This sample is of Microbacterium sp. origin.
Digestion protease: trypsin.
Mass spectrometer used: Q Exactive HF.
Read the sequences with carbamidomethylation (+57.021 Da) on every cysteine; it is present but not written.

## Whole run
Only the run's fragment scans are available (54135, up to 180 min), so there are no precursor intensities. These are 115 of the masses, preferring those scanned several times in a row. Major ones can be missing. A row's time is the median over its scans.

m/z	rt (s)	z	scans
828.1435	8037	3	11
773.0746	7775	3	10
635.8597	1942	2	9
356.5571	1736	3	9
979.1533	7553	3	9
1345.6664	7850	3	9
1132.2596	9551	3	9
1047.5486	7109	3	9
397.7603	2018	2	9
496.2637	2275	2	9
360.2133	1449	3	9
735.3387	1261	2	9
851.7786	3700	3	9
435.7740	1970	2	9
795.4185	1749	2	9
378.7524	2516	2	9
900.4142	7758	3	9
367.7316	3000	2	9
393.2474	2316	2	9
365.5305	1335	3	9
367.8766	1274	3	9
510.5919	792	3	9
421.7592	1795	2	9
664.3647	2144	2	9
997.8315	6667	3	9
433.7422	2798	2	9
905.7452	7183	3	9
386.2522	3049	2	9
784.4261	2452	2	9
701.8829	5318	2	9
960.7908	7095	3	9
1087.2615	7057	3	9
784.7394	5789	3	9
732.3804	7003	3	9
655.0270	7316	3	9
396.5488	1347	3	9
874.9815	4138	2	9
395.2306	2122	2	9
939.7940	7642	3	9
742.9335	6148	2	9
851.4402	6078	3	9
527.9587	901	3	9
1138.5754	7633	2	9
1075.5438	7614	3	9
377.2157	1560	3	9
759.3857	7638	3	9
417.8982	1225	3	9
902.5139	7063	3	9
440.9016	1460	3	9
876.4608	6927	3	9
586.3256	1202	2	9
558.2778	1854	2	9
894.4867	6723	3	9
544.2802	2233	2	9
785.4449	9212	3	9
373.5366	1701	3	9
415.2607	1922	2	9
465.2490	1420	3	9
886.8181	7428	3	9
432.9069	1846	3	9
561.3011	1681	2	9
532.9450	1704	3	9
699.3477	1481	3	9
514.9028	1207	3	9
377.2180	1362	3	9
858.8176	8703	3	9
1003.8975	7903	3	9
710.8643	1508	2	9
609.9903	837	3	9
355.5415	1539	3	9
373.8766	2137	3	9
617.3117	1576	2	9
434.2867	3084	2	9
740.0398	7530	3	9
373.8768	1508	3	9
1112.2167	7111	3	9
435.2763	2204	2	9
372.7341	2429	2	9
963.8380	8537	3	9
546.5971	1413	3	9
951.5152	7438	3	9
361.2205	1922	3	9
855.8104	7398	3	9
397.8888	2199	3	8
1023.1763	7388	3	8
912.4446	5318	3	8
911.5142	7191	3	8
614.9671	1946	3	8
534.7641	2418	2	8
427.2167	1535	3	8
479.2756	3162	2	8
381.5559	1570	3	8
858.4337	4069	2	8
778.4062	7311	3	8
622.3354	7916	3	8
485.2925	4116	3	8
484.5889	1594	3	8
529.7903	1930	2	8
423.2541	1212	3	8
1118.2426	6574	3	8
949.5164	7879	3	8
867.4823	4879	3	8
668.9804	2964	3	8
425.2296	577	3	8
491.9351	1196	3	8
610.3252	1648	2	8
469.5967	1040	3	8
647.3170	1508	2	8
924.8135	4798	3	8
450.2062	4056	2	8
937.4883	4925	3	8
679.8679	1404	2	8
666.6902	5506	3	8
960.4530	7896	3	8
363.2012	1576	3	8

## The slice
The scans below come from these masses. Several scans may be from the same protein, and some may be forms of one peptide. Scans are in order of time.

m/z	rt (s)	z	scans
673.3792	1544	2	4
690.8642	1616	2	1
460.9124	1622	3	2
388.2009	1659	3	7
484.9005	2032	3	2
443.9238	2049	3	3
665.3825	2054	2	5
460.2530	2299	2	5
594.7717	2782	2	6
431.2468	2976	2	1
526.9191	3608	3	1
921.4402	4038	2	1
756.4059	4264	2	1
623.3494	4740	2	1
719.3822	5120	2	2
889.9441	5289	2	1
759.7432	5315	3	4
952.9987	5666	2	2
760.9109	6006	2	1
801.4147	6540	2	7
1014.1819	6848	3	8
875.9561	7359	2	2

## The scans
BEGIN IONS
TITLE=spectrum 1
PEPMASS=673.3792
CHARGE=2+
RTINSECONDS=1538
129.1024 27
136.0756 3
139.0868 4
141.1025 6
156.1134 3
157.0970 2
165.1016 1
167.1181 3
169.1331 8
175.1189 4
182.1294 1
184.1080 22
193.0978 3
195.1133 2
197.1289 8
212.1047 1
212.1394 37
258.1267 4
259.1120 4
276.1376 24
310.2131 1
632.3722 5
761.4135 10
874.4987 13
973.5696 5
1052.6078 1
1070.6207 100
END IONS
Best match: M[+15.9949]KPVIESTVGIR
Conf.: firm
Marked peaks: 129.1024 internal VG-CO, 157.0970 internal VG, 169.1331 internal PV-CO, 175.1189 y1, 197.1289 internal PV, 212.1394 b2-CH4SO, 258.1267 b2-H2O, 259.1120 b2-NH3, 276.1376 b2, 310.2131 internal PVI, 632.3722 y6, 761.4135 y7, 874.4987 y8, 973.5696 y9, 1052.6078 y10-H2O, 1070.6207 y10

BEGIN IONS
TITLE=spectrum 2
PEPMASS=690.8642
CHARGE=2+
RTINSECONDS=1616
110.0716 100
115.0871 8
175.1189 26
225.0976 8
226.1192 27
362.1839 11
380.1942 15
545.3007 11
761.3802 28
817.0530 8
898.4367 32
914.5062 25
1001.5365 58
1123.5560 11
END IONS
Best match: ELHSDVQNAVLR
Conf.: good
Marked peaks: 110.0716 imm H, 175.1189 y1, 225.0976 internal HS, 362.1839 b3-H2O, 380.1942 b3, 914.5062 y8, 1001.5365 y9

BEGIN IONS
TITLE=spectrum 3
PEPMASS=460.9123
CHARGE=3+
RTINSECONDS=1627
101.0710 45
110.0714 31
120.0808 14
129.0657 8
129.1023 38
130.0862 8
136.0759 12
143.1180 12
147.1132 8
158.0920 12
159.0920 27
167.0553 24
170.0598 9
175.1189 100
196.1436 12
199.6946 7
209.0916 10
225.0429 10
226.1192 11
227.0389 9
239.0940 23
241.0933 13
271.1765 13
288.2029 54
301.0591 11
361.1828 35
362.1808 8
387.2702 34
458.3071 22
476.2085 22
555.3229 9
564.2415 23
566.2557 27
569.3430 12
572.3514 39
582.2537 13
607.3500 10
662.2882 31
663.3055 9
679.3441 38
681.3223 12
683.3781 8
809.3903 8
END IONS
Best match: ELHSDVQNAVLR
Conf.: firm
Marked peaks: 101.0710 imm Q, 110.0714 imm H, 158.0920 y1-NH3, 175.1189 y1, 271.1765 y2-NH3, 288.2029 y2, 362.1808 b3-H2O, 387.2702 y3, 458.3071 y4, 555.3229 y5-NH3, 564.2415 b5-H2O, 572.3514 y5, 582.2537 b5, 663.3055 b6-H2O, 681.3223 b6, 683.3781 y6-NH3, 809.3903 b7

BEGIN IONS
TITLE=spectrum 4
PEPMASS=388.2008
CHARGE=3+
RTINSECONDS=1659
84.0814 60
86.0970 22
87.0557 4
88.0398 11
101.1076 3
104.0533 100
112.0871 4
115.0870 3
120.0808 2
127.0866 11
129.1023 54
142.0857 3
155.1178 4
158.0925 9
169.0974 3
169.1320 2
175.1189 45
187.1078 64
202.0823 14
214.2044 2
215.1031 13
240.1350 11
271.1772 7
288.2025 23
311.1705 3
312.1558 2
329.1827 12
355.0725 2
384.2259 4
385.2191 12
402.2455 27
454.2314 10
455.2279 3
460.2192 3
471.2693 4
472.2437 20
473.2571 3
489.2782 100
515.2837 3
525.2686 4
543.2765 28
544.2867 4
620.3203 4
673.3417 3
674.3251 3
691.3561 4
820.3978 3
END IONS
Best match: DVKEAMSNLR
Conf.: firm
Marked peaks: 84.0814 imm K-NH3, 86.0970 imm L/I, 87.0557 imm N, 88.0398 a1, 101.1076 imm K, 104.0533 imm M, 112.0871 imm R-NH3, 158.0925 y1-NH3, 175.1189 y1, 187.1078 a2, 202.0823 internal SN, 215.1031 b2, 271.1772 y2-NH3, 288.2025 y2, 311.1705 internal KEA-H2O, 329.1827 internal KEA, 385.2191 y3-NH3, 402.2455 y3, 454.2314 b4-H2O, 460.2192 internal KEAM, 471.2693 y4-H2O, 472.2437 b4, 489.2782 y4, 515.2837 y9-H2O^2+, 525.2686 b5-H2O, 543.2765 b5, 620.3203 y5, 673.3417 y6-H2O, 674.3251 b6, 691.3561 y6, 820.3978 y7

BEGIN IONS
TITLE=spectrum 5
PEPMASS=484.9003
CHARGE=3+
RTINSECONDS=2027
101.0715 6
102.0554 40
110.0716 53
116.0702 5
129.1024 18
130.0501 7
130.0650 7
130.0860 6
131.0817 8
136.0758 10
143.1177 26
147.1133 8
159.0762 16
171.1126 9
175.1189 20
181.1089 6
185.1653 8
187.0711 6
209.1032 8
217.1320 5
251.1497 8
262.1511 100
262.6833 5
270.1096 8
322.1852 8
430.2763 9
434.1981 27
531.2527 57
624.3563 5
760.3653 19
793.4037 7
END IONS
Best match: VALHWEGEPGDSR
Conf.: firm
Marked peaks: 102.0554 imm E, 110.0716 imm H, 143.1177 a2, 159.0762 internal EG-CO, 171.1126 b2, 175.1189 y1, 187.0711 internal EG, 251.1497 internal LH, 262.1511 y2, 270.1096 internal PGD, 322.1852 internal ALH, 434.1981 y4, 531.2527 y5, 793.4037 b7

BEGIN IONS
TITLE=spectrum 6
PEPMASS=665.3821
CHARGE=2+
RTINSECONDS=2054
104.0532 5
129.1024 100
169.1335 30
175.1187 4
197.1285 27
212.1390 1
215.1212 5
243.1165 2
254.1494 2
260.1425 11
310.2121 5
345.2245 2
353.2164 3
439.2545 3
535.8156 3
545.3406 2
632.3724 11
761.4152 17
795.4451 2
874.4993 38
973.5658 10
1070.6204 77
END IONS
Relative to scan 1, the neutral mass is about 15.99 Da lighter. The peaks in common include that scan's y1, y6, y7, y8, y9 and y10. Moved by the same mass: scan 1's b2 to 260.1425.
Best match: MKPVIESTVGIR
Conf.: firm
Marked peaks: 104.0532 imm M, 169.1335 internal PV-CO, 175.1187 y1, 197.1285 internal PV, 243.1165 b2-NH3, 260.1425 b2, 310.2121 internal PVI, 345.2245 y3, 439.2545 internal PVIE, 535.8156 y10^2+, 545.3406 y5, 632.3724 y6, 761.4152 y7, 874.4993 y8, 973.5658 y9, 1070.6204 y10

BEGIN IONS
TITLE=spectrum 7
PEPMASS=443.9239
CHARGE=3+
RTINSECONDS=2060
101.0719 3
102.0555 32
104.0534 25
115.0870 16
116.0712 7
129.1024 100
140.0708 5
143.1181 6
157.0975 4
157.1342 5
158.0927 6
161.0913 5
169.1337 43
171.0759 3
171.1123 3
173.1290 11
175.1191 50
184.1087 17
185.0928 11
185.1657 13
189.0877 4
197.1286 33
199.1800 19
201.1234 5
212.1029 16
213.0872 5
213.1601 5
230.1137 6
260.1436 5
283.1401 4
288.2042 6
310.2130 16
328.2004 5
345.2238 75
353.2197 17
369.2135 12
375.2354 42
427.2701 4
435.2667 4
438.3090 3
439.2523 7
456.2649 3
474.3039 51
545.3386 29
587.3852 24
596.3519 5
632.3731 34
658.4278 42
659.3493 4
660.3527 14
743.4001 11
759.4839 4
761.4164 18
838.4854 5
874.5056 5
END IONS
The same neutral mass as scan 6, in a different charge state and at about the same time. Recurring here: that scan's b2, y1, y3, y5, y6, y7 and y8.
Best match: MKPVIESTVGIR
Conf.: firm
Marked peaks: 102.0555 imm E, 104.0534 imm M, 158.0927 y1-NH3, 175.1191 y1, 260.1436 b2, 288.2042 y2, 310.2130 internal PVI, 328.2004 y3-NH3, 345.2238 y3, 427.2701 y4-NH3, 438.3090 internal KPVI, 439.2523 internal PVIE, 456.2649 b4, 545.3386 y5, 632.3731 y6, 743.4001 y7-H2O, 761.4164 y7, 874.5056 y8
Further peaks fit a co-eluting peptide: QTALVSLR, 2+, precursor 444.27. Ions: 230.1137 b2, 375.2354 y3, 474.3039 y4, 587.3852 y5, 658.4278 y6

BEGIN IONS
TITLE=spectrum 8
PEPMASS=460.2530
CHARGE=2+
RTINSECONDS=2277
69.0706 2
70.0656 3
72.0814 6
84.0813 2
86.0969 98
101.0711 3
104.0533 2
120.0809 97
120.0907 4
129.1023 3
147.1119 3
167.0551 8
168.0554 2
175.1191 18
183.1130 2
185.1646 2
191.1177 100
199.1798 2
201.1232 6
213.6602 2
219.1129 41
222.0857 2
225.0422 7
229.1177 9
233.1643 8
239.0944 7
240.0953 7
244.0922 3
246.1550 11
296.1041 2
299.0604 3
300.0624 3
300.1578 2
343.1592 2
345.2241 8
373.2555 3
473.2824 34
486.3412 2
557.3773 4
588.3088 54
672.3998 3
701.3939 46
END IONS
Best match: AFIDQVAR
Conf.: firm
Marked peaks: 72.0814 imm V, 86.0969 imm L/I, 101.0711 imm Q, 120.0809 imm F, 175.1191 y1, 191.1177 a2, 201.1232 internal ID-CO, 219.1129 b2, 229.1177 internal ID, 244.0922 internal DQ, 246.1550 y2, 343.1592 internal DQV, 345.2241 y3, 473.2824 y4, 588.3088 y5, 701.3939 y6

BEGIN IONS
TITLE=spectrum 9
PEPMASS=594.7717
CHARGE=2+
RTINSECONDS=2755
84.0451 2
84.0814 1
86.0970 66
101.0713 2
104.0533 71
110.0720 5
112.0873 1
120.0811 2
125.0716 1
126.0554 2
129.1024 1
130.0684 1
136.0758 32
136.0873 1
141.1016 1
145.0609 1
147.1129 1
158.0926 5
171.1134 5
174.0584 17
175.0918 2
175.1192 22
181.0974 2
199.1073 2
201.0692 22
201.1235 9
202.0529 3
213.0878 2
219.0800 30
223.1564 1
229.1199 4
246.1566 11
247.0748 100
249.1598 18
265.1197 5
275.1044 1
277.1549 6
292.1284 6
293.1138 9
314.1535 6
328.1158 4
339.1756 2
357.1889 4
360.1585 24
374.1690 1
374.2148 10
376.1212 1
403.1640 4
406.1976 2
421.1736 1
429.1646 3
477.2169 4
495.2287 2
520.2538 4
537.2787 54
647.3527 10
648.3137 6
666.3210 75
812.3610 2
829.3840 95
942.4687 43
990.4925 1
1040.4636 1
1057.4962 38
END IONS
Best match: MDLYEYQAR
Conf.: firm
Marked peaks: 84.0451 imm E-H2O, 86.0970 imm L/I, 101.0713 imm Q, 104.0533 imm M, 112.0873 imm R-NH3, 136.0758 imm Y, 158.0926 y1-NH3, 175.1192 y1, 201.1235 internal DL-CO, 219.0800 a2, 229.1199 internal DL, 246.1566 y2, 247.0748 b2, 249.1598 internal LY-CO, 265.1197 internal YE-CO, 275.1044 internal YE-H2O, 277.1549 internal LY, 292.1284 internal YQ, 293.1138 internal YE, 357.1889 y3-NH3, 360.1585 b3, 374.2148 y3, 403.1640 internal EYQ-H2O, 406.1976 internal LYE, 421.1736 internal EYQ, 520.2538 y4-NH3, 537.2787 y4, 648.3137 y5-H2O, 666.3210 y5, 812.3610 y6-NH3, 829.3840 y6, 942.4687 y7, 1040.4636 y8-NH3, 1057.4962 y8

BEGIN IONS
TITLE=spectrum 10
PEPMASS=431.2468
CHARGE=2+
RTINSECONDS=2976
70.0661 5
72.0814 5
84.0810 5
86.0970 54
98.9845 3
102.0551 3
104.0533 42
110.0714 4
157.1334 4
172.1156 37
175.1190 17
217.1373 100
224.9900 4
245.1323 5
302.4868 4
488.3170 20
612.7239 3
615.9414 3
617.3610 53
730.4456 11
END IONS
Best match: MIESLLR
Conf.: firm
Marked peaks: 86.0970 imm L/I, 102.0551 imm E, 104.0533 imm M, 175.1190 y1, 217.1373 a2, 245.1323 b2, 488.3170 y4, 617.3610 y5, 730.4456 y6

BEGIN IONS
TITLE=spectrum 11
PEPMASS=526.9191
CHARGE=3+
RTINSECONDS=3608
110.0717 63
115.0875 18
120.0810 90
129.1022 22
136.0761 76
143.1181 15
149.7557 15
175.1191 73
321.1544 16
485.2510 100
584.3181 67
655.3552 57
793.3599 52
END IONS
Best match: KGMPYSEMAVFYR
Conf.: good
Marked peaks: 120.0810 imm F, 136.0761 imm Y, 175.1191 y1, 321.1544 y2-NH3, 485.2510 y3, 584.3181 y4, 655.3552 y5, 793.3599 b7

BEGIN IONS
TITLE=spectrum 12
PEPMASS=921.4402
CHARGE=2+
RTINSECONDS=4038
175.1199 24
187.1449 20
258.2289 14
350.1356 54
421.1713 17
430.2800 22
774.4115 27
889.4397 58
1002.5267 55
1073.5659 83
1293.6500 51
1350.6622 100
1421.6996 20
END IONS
Best match: SDFAAGGYALDTQDAALR
Conf.: firm
Marked peaks: 175.1199 y1, 350.1356 b3, 421.1713 b4, 430.2800 y4, 774.4115 y7, 889.4397 y8, 1002.5267 y9, 1073.5659 y10, 1293.6500 y12, 1350.6622 y13, 1421.6996 y14

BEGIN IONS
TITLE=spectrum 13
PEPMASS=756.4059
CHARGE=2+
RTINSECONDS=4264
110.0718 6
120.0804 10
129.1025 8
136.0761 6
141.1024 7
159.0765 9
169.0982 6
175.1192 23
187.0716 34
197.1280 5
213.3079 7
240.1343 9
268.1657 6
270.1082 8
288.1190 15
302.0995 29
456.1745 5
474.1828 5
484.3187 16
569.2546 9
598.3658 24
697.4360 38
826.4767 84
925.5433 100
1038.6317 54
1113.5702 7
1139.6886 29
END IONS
Best match: GEDATLVEVNPLVR
Conf.: firm
Marked peaks: 159.0765 a2, 175.1192 y1, 187.0716 b2, 270.1082 internal DAT-H2O, 288.1190 internal DAT, 302.0995 b3, 456.1745 b5-H2O, 474.1828 b5, 484.3187 y4, 569.2546 b6-H2O, 598.3658 y5, 697.4360 y6, 826.4767 y7, 925.5433 y8, 1038.6317 y9, 1139.6886 y10

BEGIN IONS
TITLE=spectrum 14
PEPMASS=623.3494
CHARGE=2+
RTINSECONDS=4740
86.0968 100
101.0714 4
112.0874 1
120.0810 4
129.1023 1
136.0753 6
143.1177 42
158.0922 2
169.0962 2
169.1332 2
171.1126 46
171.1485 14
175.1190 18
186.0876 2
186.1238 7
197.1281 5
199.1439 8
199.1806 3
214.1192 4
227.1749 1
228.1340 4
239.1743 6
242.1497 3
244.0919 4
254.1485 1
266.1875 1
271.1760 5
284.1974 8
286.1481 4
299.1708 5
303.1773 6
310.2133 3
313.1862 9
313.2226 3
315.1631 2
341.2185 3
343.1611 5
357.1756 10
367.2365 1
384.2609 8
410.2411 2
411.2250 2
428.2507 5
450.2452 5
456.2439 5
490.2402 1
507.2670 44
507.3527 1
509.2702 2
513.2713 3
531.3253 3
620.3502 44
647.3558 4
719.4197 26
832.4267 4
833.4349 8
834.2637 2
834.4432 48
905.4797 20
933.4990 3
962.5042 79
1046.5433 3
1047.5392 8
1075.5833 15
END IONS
Best match: GLLGADVIGFQR
Conf.: firm
Marked peaks: 86.0968 imm L/I, 101.0714 imm Q, 112.0874 imm R-NH3, 120.0810 imm F, 143.1177 a2, 158.0922 y1-NH3, 171.1126 b2, 175.1190 y1, 199.1806 internal LL-CO, 227.1749 internal LL, 242.1497 internal LGA, 244.0919 internal GAD, 266.1875 b3-H2O, 284.1974 b3, 286.1481 y2-NH3, 303.1773 y2, 313.2226 a4, 341.2185 b4, 343.1611 internal GADV, 357.1756 internal LGAD, 450.2452 y3, 490.2402 y4-NH3, 507.2670 y4, 509.2702 b6-H2O, 620.3502 y5, 719.4197 y6, 834.4432 y7, 905.4797 y8, 962.5042 y9, 1075.5833 y10

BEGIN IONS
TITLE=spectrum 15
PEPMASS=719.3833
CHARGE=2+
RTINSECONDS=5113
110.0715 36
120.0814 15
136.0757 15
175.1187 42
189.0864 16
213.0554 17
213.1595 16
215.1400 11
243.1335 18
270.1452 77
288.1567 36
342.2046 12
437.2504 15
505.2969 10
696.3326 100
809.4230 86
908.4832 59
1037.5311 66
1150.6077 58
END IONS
Best match: TSVLEVLGSDYVR
Conf.: firm
Marked peaks: 136.0757 imm Y, 175.1187 y1, 189.0864 b2, 213.1595 internal VL, 215.1400 internal LE-CO, 243.1335 internal LE, 270.1452 b3-H2O, 288.1567 b3, 342.2046 internal VLE, 437.2504 y3, 696.3326 y6, 809.4230 y7, 908.4832 y8, 1037.5311 y9, 1150.6077 y10

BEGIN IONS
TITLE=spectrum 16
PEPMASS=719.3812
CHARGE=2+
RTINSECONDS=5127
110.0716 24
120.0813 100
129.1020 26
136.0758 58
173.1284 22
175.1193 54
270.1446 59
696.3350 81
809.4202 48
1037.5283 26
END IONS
The same precursor as scan 15 and at about the same time. Shared peaks include scan 15's y1, y6, y7 and y9.
Best match: TSVLEVLGSDYVR
Conf.: good
Marked peaks: 136.0758 imm Y, 175.1193 y1, 270.1446 b3-H2O, 696.3350 y6, 809.4202 y7, 1037.5283 y9

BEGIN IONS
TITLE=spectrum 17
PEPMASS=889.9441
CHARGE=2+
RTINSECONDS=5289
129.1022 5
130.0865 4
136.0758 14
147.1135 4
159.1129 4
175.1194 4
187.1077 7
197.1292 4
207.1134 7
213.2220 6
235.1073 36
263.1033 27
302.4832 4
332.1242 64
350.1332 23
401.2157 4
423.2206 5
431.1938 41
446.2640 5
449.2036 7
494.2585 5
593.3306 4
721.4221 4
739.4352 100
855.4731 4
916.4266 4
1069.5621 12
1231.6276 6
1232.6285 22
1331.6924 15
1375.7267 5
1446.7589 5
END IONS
Best match: DFSVVYDVDPPVEAVK
Conf.: good
Marked peaks: 129.1022 y1-H2O, 130.0865 y1-NH3, 136.0758 imm Y, 147.1135 y1, 159.1129 internal SV-CO, 187.1077 internal SV, 197.1292 internal PV, 235.1073 a2, 263.1033 b2, 332.1242 b3-H2O, 350.1332 b3, 431.1938 b4-H2O, 446.2640 y4, 449.2036 b4, 494.2585 internal PPVEA, 593.3306 internal PPVEAV, 721.4221 y7-H2O, 739.4352 y7, 1231.6276 y11

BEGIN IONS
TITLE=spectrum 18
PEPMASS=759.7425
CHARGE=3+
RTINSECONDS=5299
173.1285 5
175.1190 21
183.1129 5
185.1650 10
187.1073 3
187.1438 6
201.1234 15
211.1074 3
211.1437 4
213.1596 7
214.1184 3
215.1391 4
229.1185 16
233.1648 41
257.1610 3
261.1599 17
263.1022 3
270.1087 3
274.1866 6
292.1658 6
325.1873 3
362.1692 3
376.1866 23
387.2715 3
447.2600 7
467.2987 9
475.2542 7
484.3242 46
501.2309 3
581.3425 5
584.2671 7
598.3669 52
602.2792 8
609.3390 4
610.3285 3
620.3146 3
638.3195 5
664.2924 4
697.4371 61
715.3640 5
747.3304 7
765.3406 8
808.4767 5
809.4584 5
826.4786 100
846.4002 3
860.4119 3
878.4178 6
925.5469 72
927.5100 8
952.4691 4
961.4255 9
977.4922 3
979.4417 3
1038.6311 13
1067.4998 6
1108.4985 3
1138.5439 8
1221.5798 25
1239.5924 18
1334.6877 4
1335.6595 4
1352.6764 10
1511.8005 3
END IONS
Relative to scan 13, this peptide measures about 765.41 Da heavier. The peaks in common include scan 13's y1, y4, y5, y6, y7, y8 and y9. Moved by the same mass: that scan's b2 to 952.4691 (b8 here), b3 to 1067.4998 (b9 here), b5 to 1239.5924 (b11 here).
Best match: LFDVYKGEDATLVEVNPLVR
Conf.: firm
Marked peaks: 175.1190 y1, 185.1650 internal LV-CO, 187.1438 internal TL-CO, 201.1234 internal VE-CO, 211.1074 internal VE-H2O, 211.1437 internal PL, 213.1596 internal LV, 214.1184 internal VN, 215.1391 internal TL, 229.1185 internal VE, 233.1648 a2, 257.1610 y2-NH3, 261.1599 b2, 263.1022 internal FD, 274.1866 y2, 292.1658 internal YK, 325.1873 internal NPL, 362.1692 internal FDV, 376.1866 b3, 387.2715 y3, 447.2600 a4, 467.2987 y4-NH3, 475.2542 b4, 484.3242 y4, 581.3425 y5-NH3, 598.3669 y5, 620.3146 b5-H2O, 638.3195 b5, 697.4371 y6, 809.4584 y7-NH3, 826.4786 y7, 925.5469 y8, 952.4691 b8, 1038.6311 y9, 1067.4998 b9, 1138.5439 b10, 1221.5798 b11-H2O, 1239.5924 b11, 1335.6595 b12-NH3, 1352.6764 b12, 1511.8005 y14

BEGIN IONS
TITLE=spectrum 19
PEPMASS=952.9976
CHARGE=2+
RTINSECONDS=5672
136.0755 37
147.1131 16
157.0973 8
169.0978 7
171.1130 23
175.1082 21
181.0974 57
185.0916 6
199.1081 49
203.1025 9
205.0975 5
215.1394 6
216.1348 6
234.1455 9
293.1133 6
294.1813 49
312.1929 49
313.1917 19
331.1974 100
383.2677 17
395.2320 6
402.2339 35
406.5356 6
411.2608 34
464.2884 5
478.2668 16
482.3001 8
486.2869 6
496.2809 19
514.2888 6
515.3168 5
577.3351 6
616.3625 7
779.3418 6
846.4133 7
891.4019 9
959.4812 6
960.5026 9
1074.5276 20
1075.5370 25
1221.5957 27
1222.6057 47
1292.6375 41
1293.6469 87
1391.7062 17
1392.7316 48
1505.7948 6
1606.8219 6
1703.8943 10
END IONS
Best match: TTPTLVAFDLDDTLAPSK
Conf.: firm
Marked peaks: 147.1131 y1, 175.1082 a2, 185.0916 b2-H2O, 203.1025 b2, 216.1348 y2-H2O, 234.1455 y2, 294.1813 internal PTL-H2O, 312.1929 internal PTL, 313.1917 y3-H2O, 331.1974 y3, 402.2339 y4, 411.2608 internal PTLV, 482.3001 internal PTLVA, 496.2809 b5-H2O, 514.2888 b5, 515.3168 y5, 616.3625 y6, 846.4133 y8, 1074.5276 y10, 1075.5370 y10 isotope, 1221.5957 y11, 1292.6375 y12, 1391.7062 y13

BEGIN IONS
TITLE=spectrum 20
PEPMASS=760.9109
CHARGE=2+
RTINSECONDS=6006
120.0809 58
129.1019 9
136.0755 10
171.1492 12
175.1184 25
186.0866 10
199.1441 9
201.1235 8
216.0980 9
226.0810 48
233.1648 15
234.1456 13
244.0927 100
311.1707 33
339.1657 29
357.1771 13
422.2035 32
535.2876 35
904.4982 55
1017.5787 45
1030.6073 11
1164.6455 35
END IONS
Best match: ENIFLNAAILGMSK
Conf.: firm
Marked peaks: 120.0809 imm F, 129.1019 y1-H2O, 186.0866 internal NA, 216.0980 a2, 226.0810 b2-H2O, 234.1456 y2, 244.0927 b2, 339.1657 b3-H2O, 357.1771 b3, 422.2035 y4, 535.2876 y5, 904.4982 y9, 1017.5787 y10, 1164.6455 y11

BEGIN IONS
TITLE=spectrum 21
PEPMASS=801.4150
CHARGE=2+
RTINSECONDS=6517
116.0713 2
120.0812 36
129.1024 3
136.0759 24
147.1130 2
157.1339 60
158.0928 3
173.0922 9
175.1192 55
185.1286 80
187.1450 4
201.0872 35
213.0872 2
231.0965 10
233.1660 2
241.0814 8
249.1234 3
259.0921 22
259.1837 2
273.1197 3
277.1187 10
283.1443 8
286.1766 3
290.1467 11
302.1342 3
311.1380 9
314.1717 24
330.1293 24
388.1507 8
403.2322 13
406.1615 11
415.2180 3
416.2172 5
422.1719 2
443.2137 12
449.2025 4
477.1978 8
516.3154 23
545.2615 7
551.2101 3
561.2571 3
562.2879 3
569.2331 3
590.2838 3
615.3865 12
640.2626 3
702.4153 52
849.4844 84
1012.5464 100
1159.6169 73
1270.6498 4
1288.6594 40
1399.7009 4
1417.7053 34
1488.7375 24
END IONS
Best match: IAEEFYFSVLLDR
Conf.: firm
Marked peaks: 120.0812 imm F, 136.0759 imm Y, 157.1339 a2, 158.0928 y1-NH3, 173.0922 internal AE-CO, 175.1192 y1, 185.1286 b2, 201.0872 internal AE, 231.0965 internal EE-CO, 241.0814 internal EE-H2O, 249.1234 internal EF-CO, 259.0921 internal EE, 273.1197 y2-NH3, 277.1187 internal EF, 283.1443 internal FY-CO, 286.1766 a3, 290.1467 y2, 311.1380 internal FY, 314.1717 b3, 330.1293 internal AEE, 388.1507 internal EEF-H2O, 403.2322 y3, 406.1615 internal EEF, 415.2180 a4, 443.2137 b4, 477.1978 internal AEEF, 516.3154 y4, 562.2879 a5, 590.2838 b5, 615.3865 y5, 702.4153 y6, 849.4844 y7, 1012.5464 y8, 1159.6169 y9, 1270.6498 y10-H2O, 1288.6594 y10, 1399.7009 y11-H2O, 1417.7053 y11, 1488.7375 y12

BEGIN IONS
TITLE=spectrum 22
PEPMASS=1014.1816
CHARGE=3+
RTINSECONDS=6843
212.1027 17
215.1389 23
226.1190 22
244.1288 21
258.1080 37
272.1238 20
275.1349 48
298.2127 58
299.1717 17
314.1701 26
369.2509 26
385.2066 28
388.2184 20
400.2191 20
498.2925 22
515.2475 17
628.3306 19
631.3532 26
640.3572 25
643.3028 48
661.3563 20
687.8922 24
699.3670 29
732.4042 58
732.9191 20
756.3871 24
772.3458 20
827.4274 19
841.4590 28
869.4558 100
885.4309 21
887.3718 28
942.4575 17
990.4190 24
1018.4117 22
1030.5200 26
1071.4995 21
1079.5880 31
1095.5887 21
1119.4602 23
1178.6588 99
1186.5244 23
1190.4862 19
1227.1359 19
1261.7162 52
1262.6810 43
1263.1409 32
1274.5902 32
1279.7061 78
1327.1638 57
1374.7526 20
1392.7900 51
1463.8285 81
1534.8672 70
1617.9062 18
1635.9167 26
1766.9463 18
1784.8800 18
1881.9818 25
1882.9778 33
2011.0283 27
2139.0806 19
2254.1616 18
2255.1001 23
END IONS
Best match: AILAEYAHPLVTLAATMDEGADKAAELANA
Conf.: firm
Marked peaks: 215.1389 internal TL, 244.1288 internal DK, 258.1080 y3-NH3, 272.1238 internal AAE, 275.1349 y3, 298.2127 b3, 299.1717 internal LAN, 314.1701 internal LAE, 369.2509 b4, 385.2066 internal AAEL, 388.2184 y4, 400.2191 internal KAAE, 498.2925 b5, 631.3532 b12-H2O^2+, 640.3572 b12^2+, 661.3563 b6, 687.8922 b13-H2O^2+, 841.4590 a8, 869.4558 b8, 885.4309 y9-NH3, 1030.5200 y11, 1079.5880 b10, 1178.6588 b11, 1227.1359 b24^2+, 1274.5902 y13, 1279.7061 b12, 1327.1638 b26^2+, 1392.7900 b13, 1463.8285 b14, 1534.8672 b15, 1617.9062 b16-H2O, 1635.9167 b16, 1766.9463 b17, 1881.9818 b18, 1882.9778 b18 isotope, 2011.0283 b19, 2139.0806 b21

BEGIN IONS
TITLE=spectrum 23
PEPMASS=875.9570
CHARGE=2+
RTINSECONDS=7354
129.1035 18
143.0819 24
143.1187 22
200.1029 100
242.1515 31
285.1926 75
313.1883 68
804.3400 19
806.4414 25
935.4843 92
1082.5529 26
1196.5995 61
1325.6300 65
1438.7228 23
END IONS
Best match: AAGLLENFEAAAAEFVK
Conf.: firm
Marked peaks: 129.1035 y1-H2O, 143.0819 b2, 200.1029 b3, 242.1515 internal AGL, 285.1926 a4, 313.1883 b4, 806.4414 y8, 935.4843 y9, 1082.5529 y10, 1196.5995 y11, 1325.6300 y12, 1438.7228 y13

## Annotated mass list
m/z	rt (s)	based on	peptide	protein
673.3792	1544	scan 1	M[+15.9949]KPVIESTVGIR	-
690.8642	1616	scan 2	ELHSDVQNAVLR	-
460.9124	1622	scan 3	ELHSDVQNAVLR	-
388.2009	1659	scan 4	DVKEAMSNLR	-
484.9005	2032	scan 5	VALHWEGEPGDSR	-
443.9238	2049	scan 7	MKPVIESTVGIR	-
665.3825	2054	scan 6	MKPVIESTVGIR	-
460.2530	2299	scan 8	AFIDQVAR	-
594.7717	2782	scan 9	MDLYEYQAR	sucC
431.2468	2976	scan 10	MIESLLR	tetrahydrofolate synthase (A0AAD3X5H5)
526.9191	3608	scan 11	KGMPYSEMAVFYR	-
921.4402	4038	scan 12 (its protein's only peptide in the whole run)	SDFAAGGYALDTQDAALR	Alpha/beta hydrolase (A0AAJ6AR61) (rests on one peptide)
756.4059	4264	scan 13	GEDATLVEVNPLVR	sucC
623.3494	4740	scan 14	GLLGADVIGFQR	Trehalose-6-phosphate synthase (A0AAJ5SJM2)
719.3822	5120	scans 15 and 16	TSVLEVLGSDYVR	ABC transporter permease (A0AAD3WZZ1)
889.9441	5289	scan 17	DFSVVYDVDPPVEAVK	ABC transporter ATP-binding protein (A0ACD4B7H5)
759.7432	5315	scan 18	LFDVYKGEDATLVEVNPLVR	sucC
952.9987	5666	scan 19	TTPTLVAFDLDDTLAPSK	-
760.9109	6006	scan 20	ENIFLNAAILGMSK	-
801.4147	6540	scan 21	IAEEFYFSVLLDR	sucC
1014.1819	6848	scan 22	AILAEYAHPLVTLAATMDEGADKAAELANA	sucC
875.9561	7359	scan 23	AAGLLENFEAAAAEFVK	-

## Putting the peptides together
- Scans 9, 13, 18, 21 and 22: 5 peptides of Succinate--CoA ligase [ADP-forming] subunit beta (sucC, A0AAD3X1V0, Microbacterium maritypicum). These scans cover residues 1-9, 96-108, 176-195 and 359-388 of its 388 residues.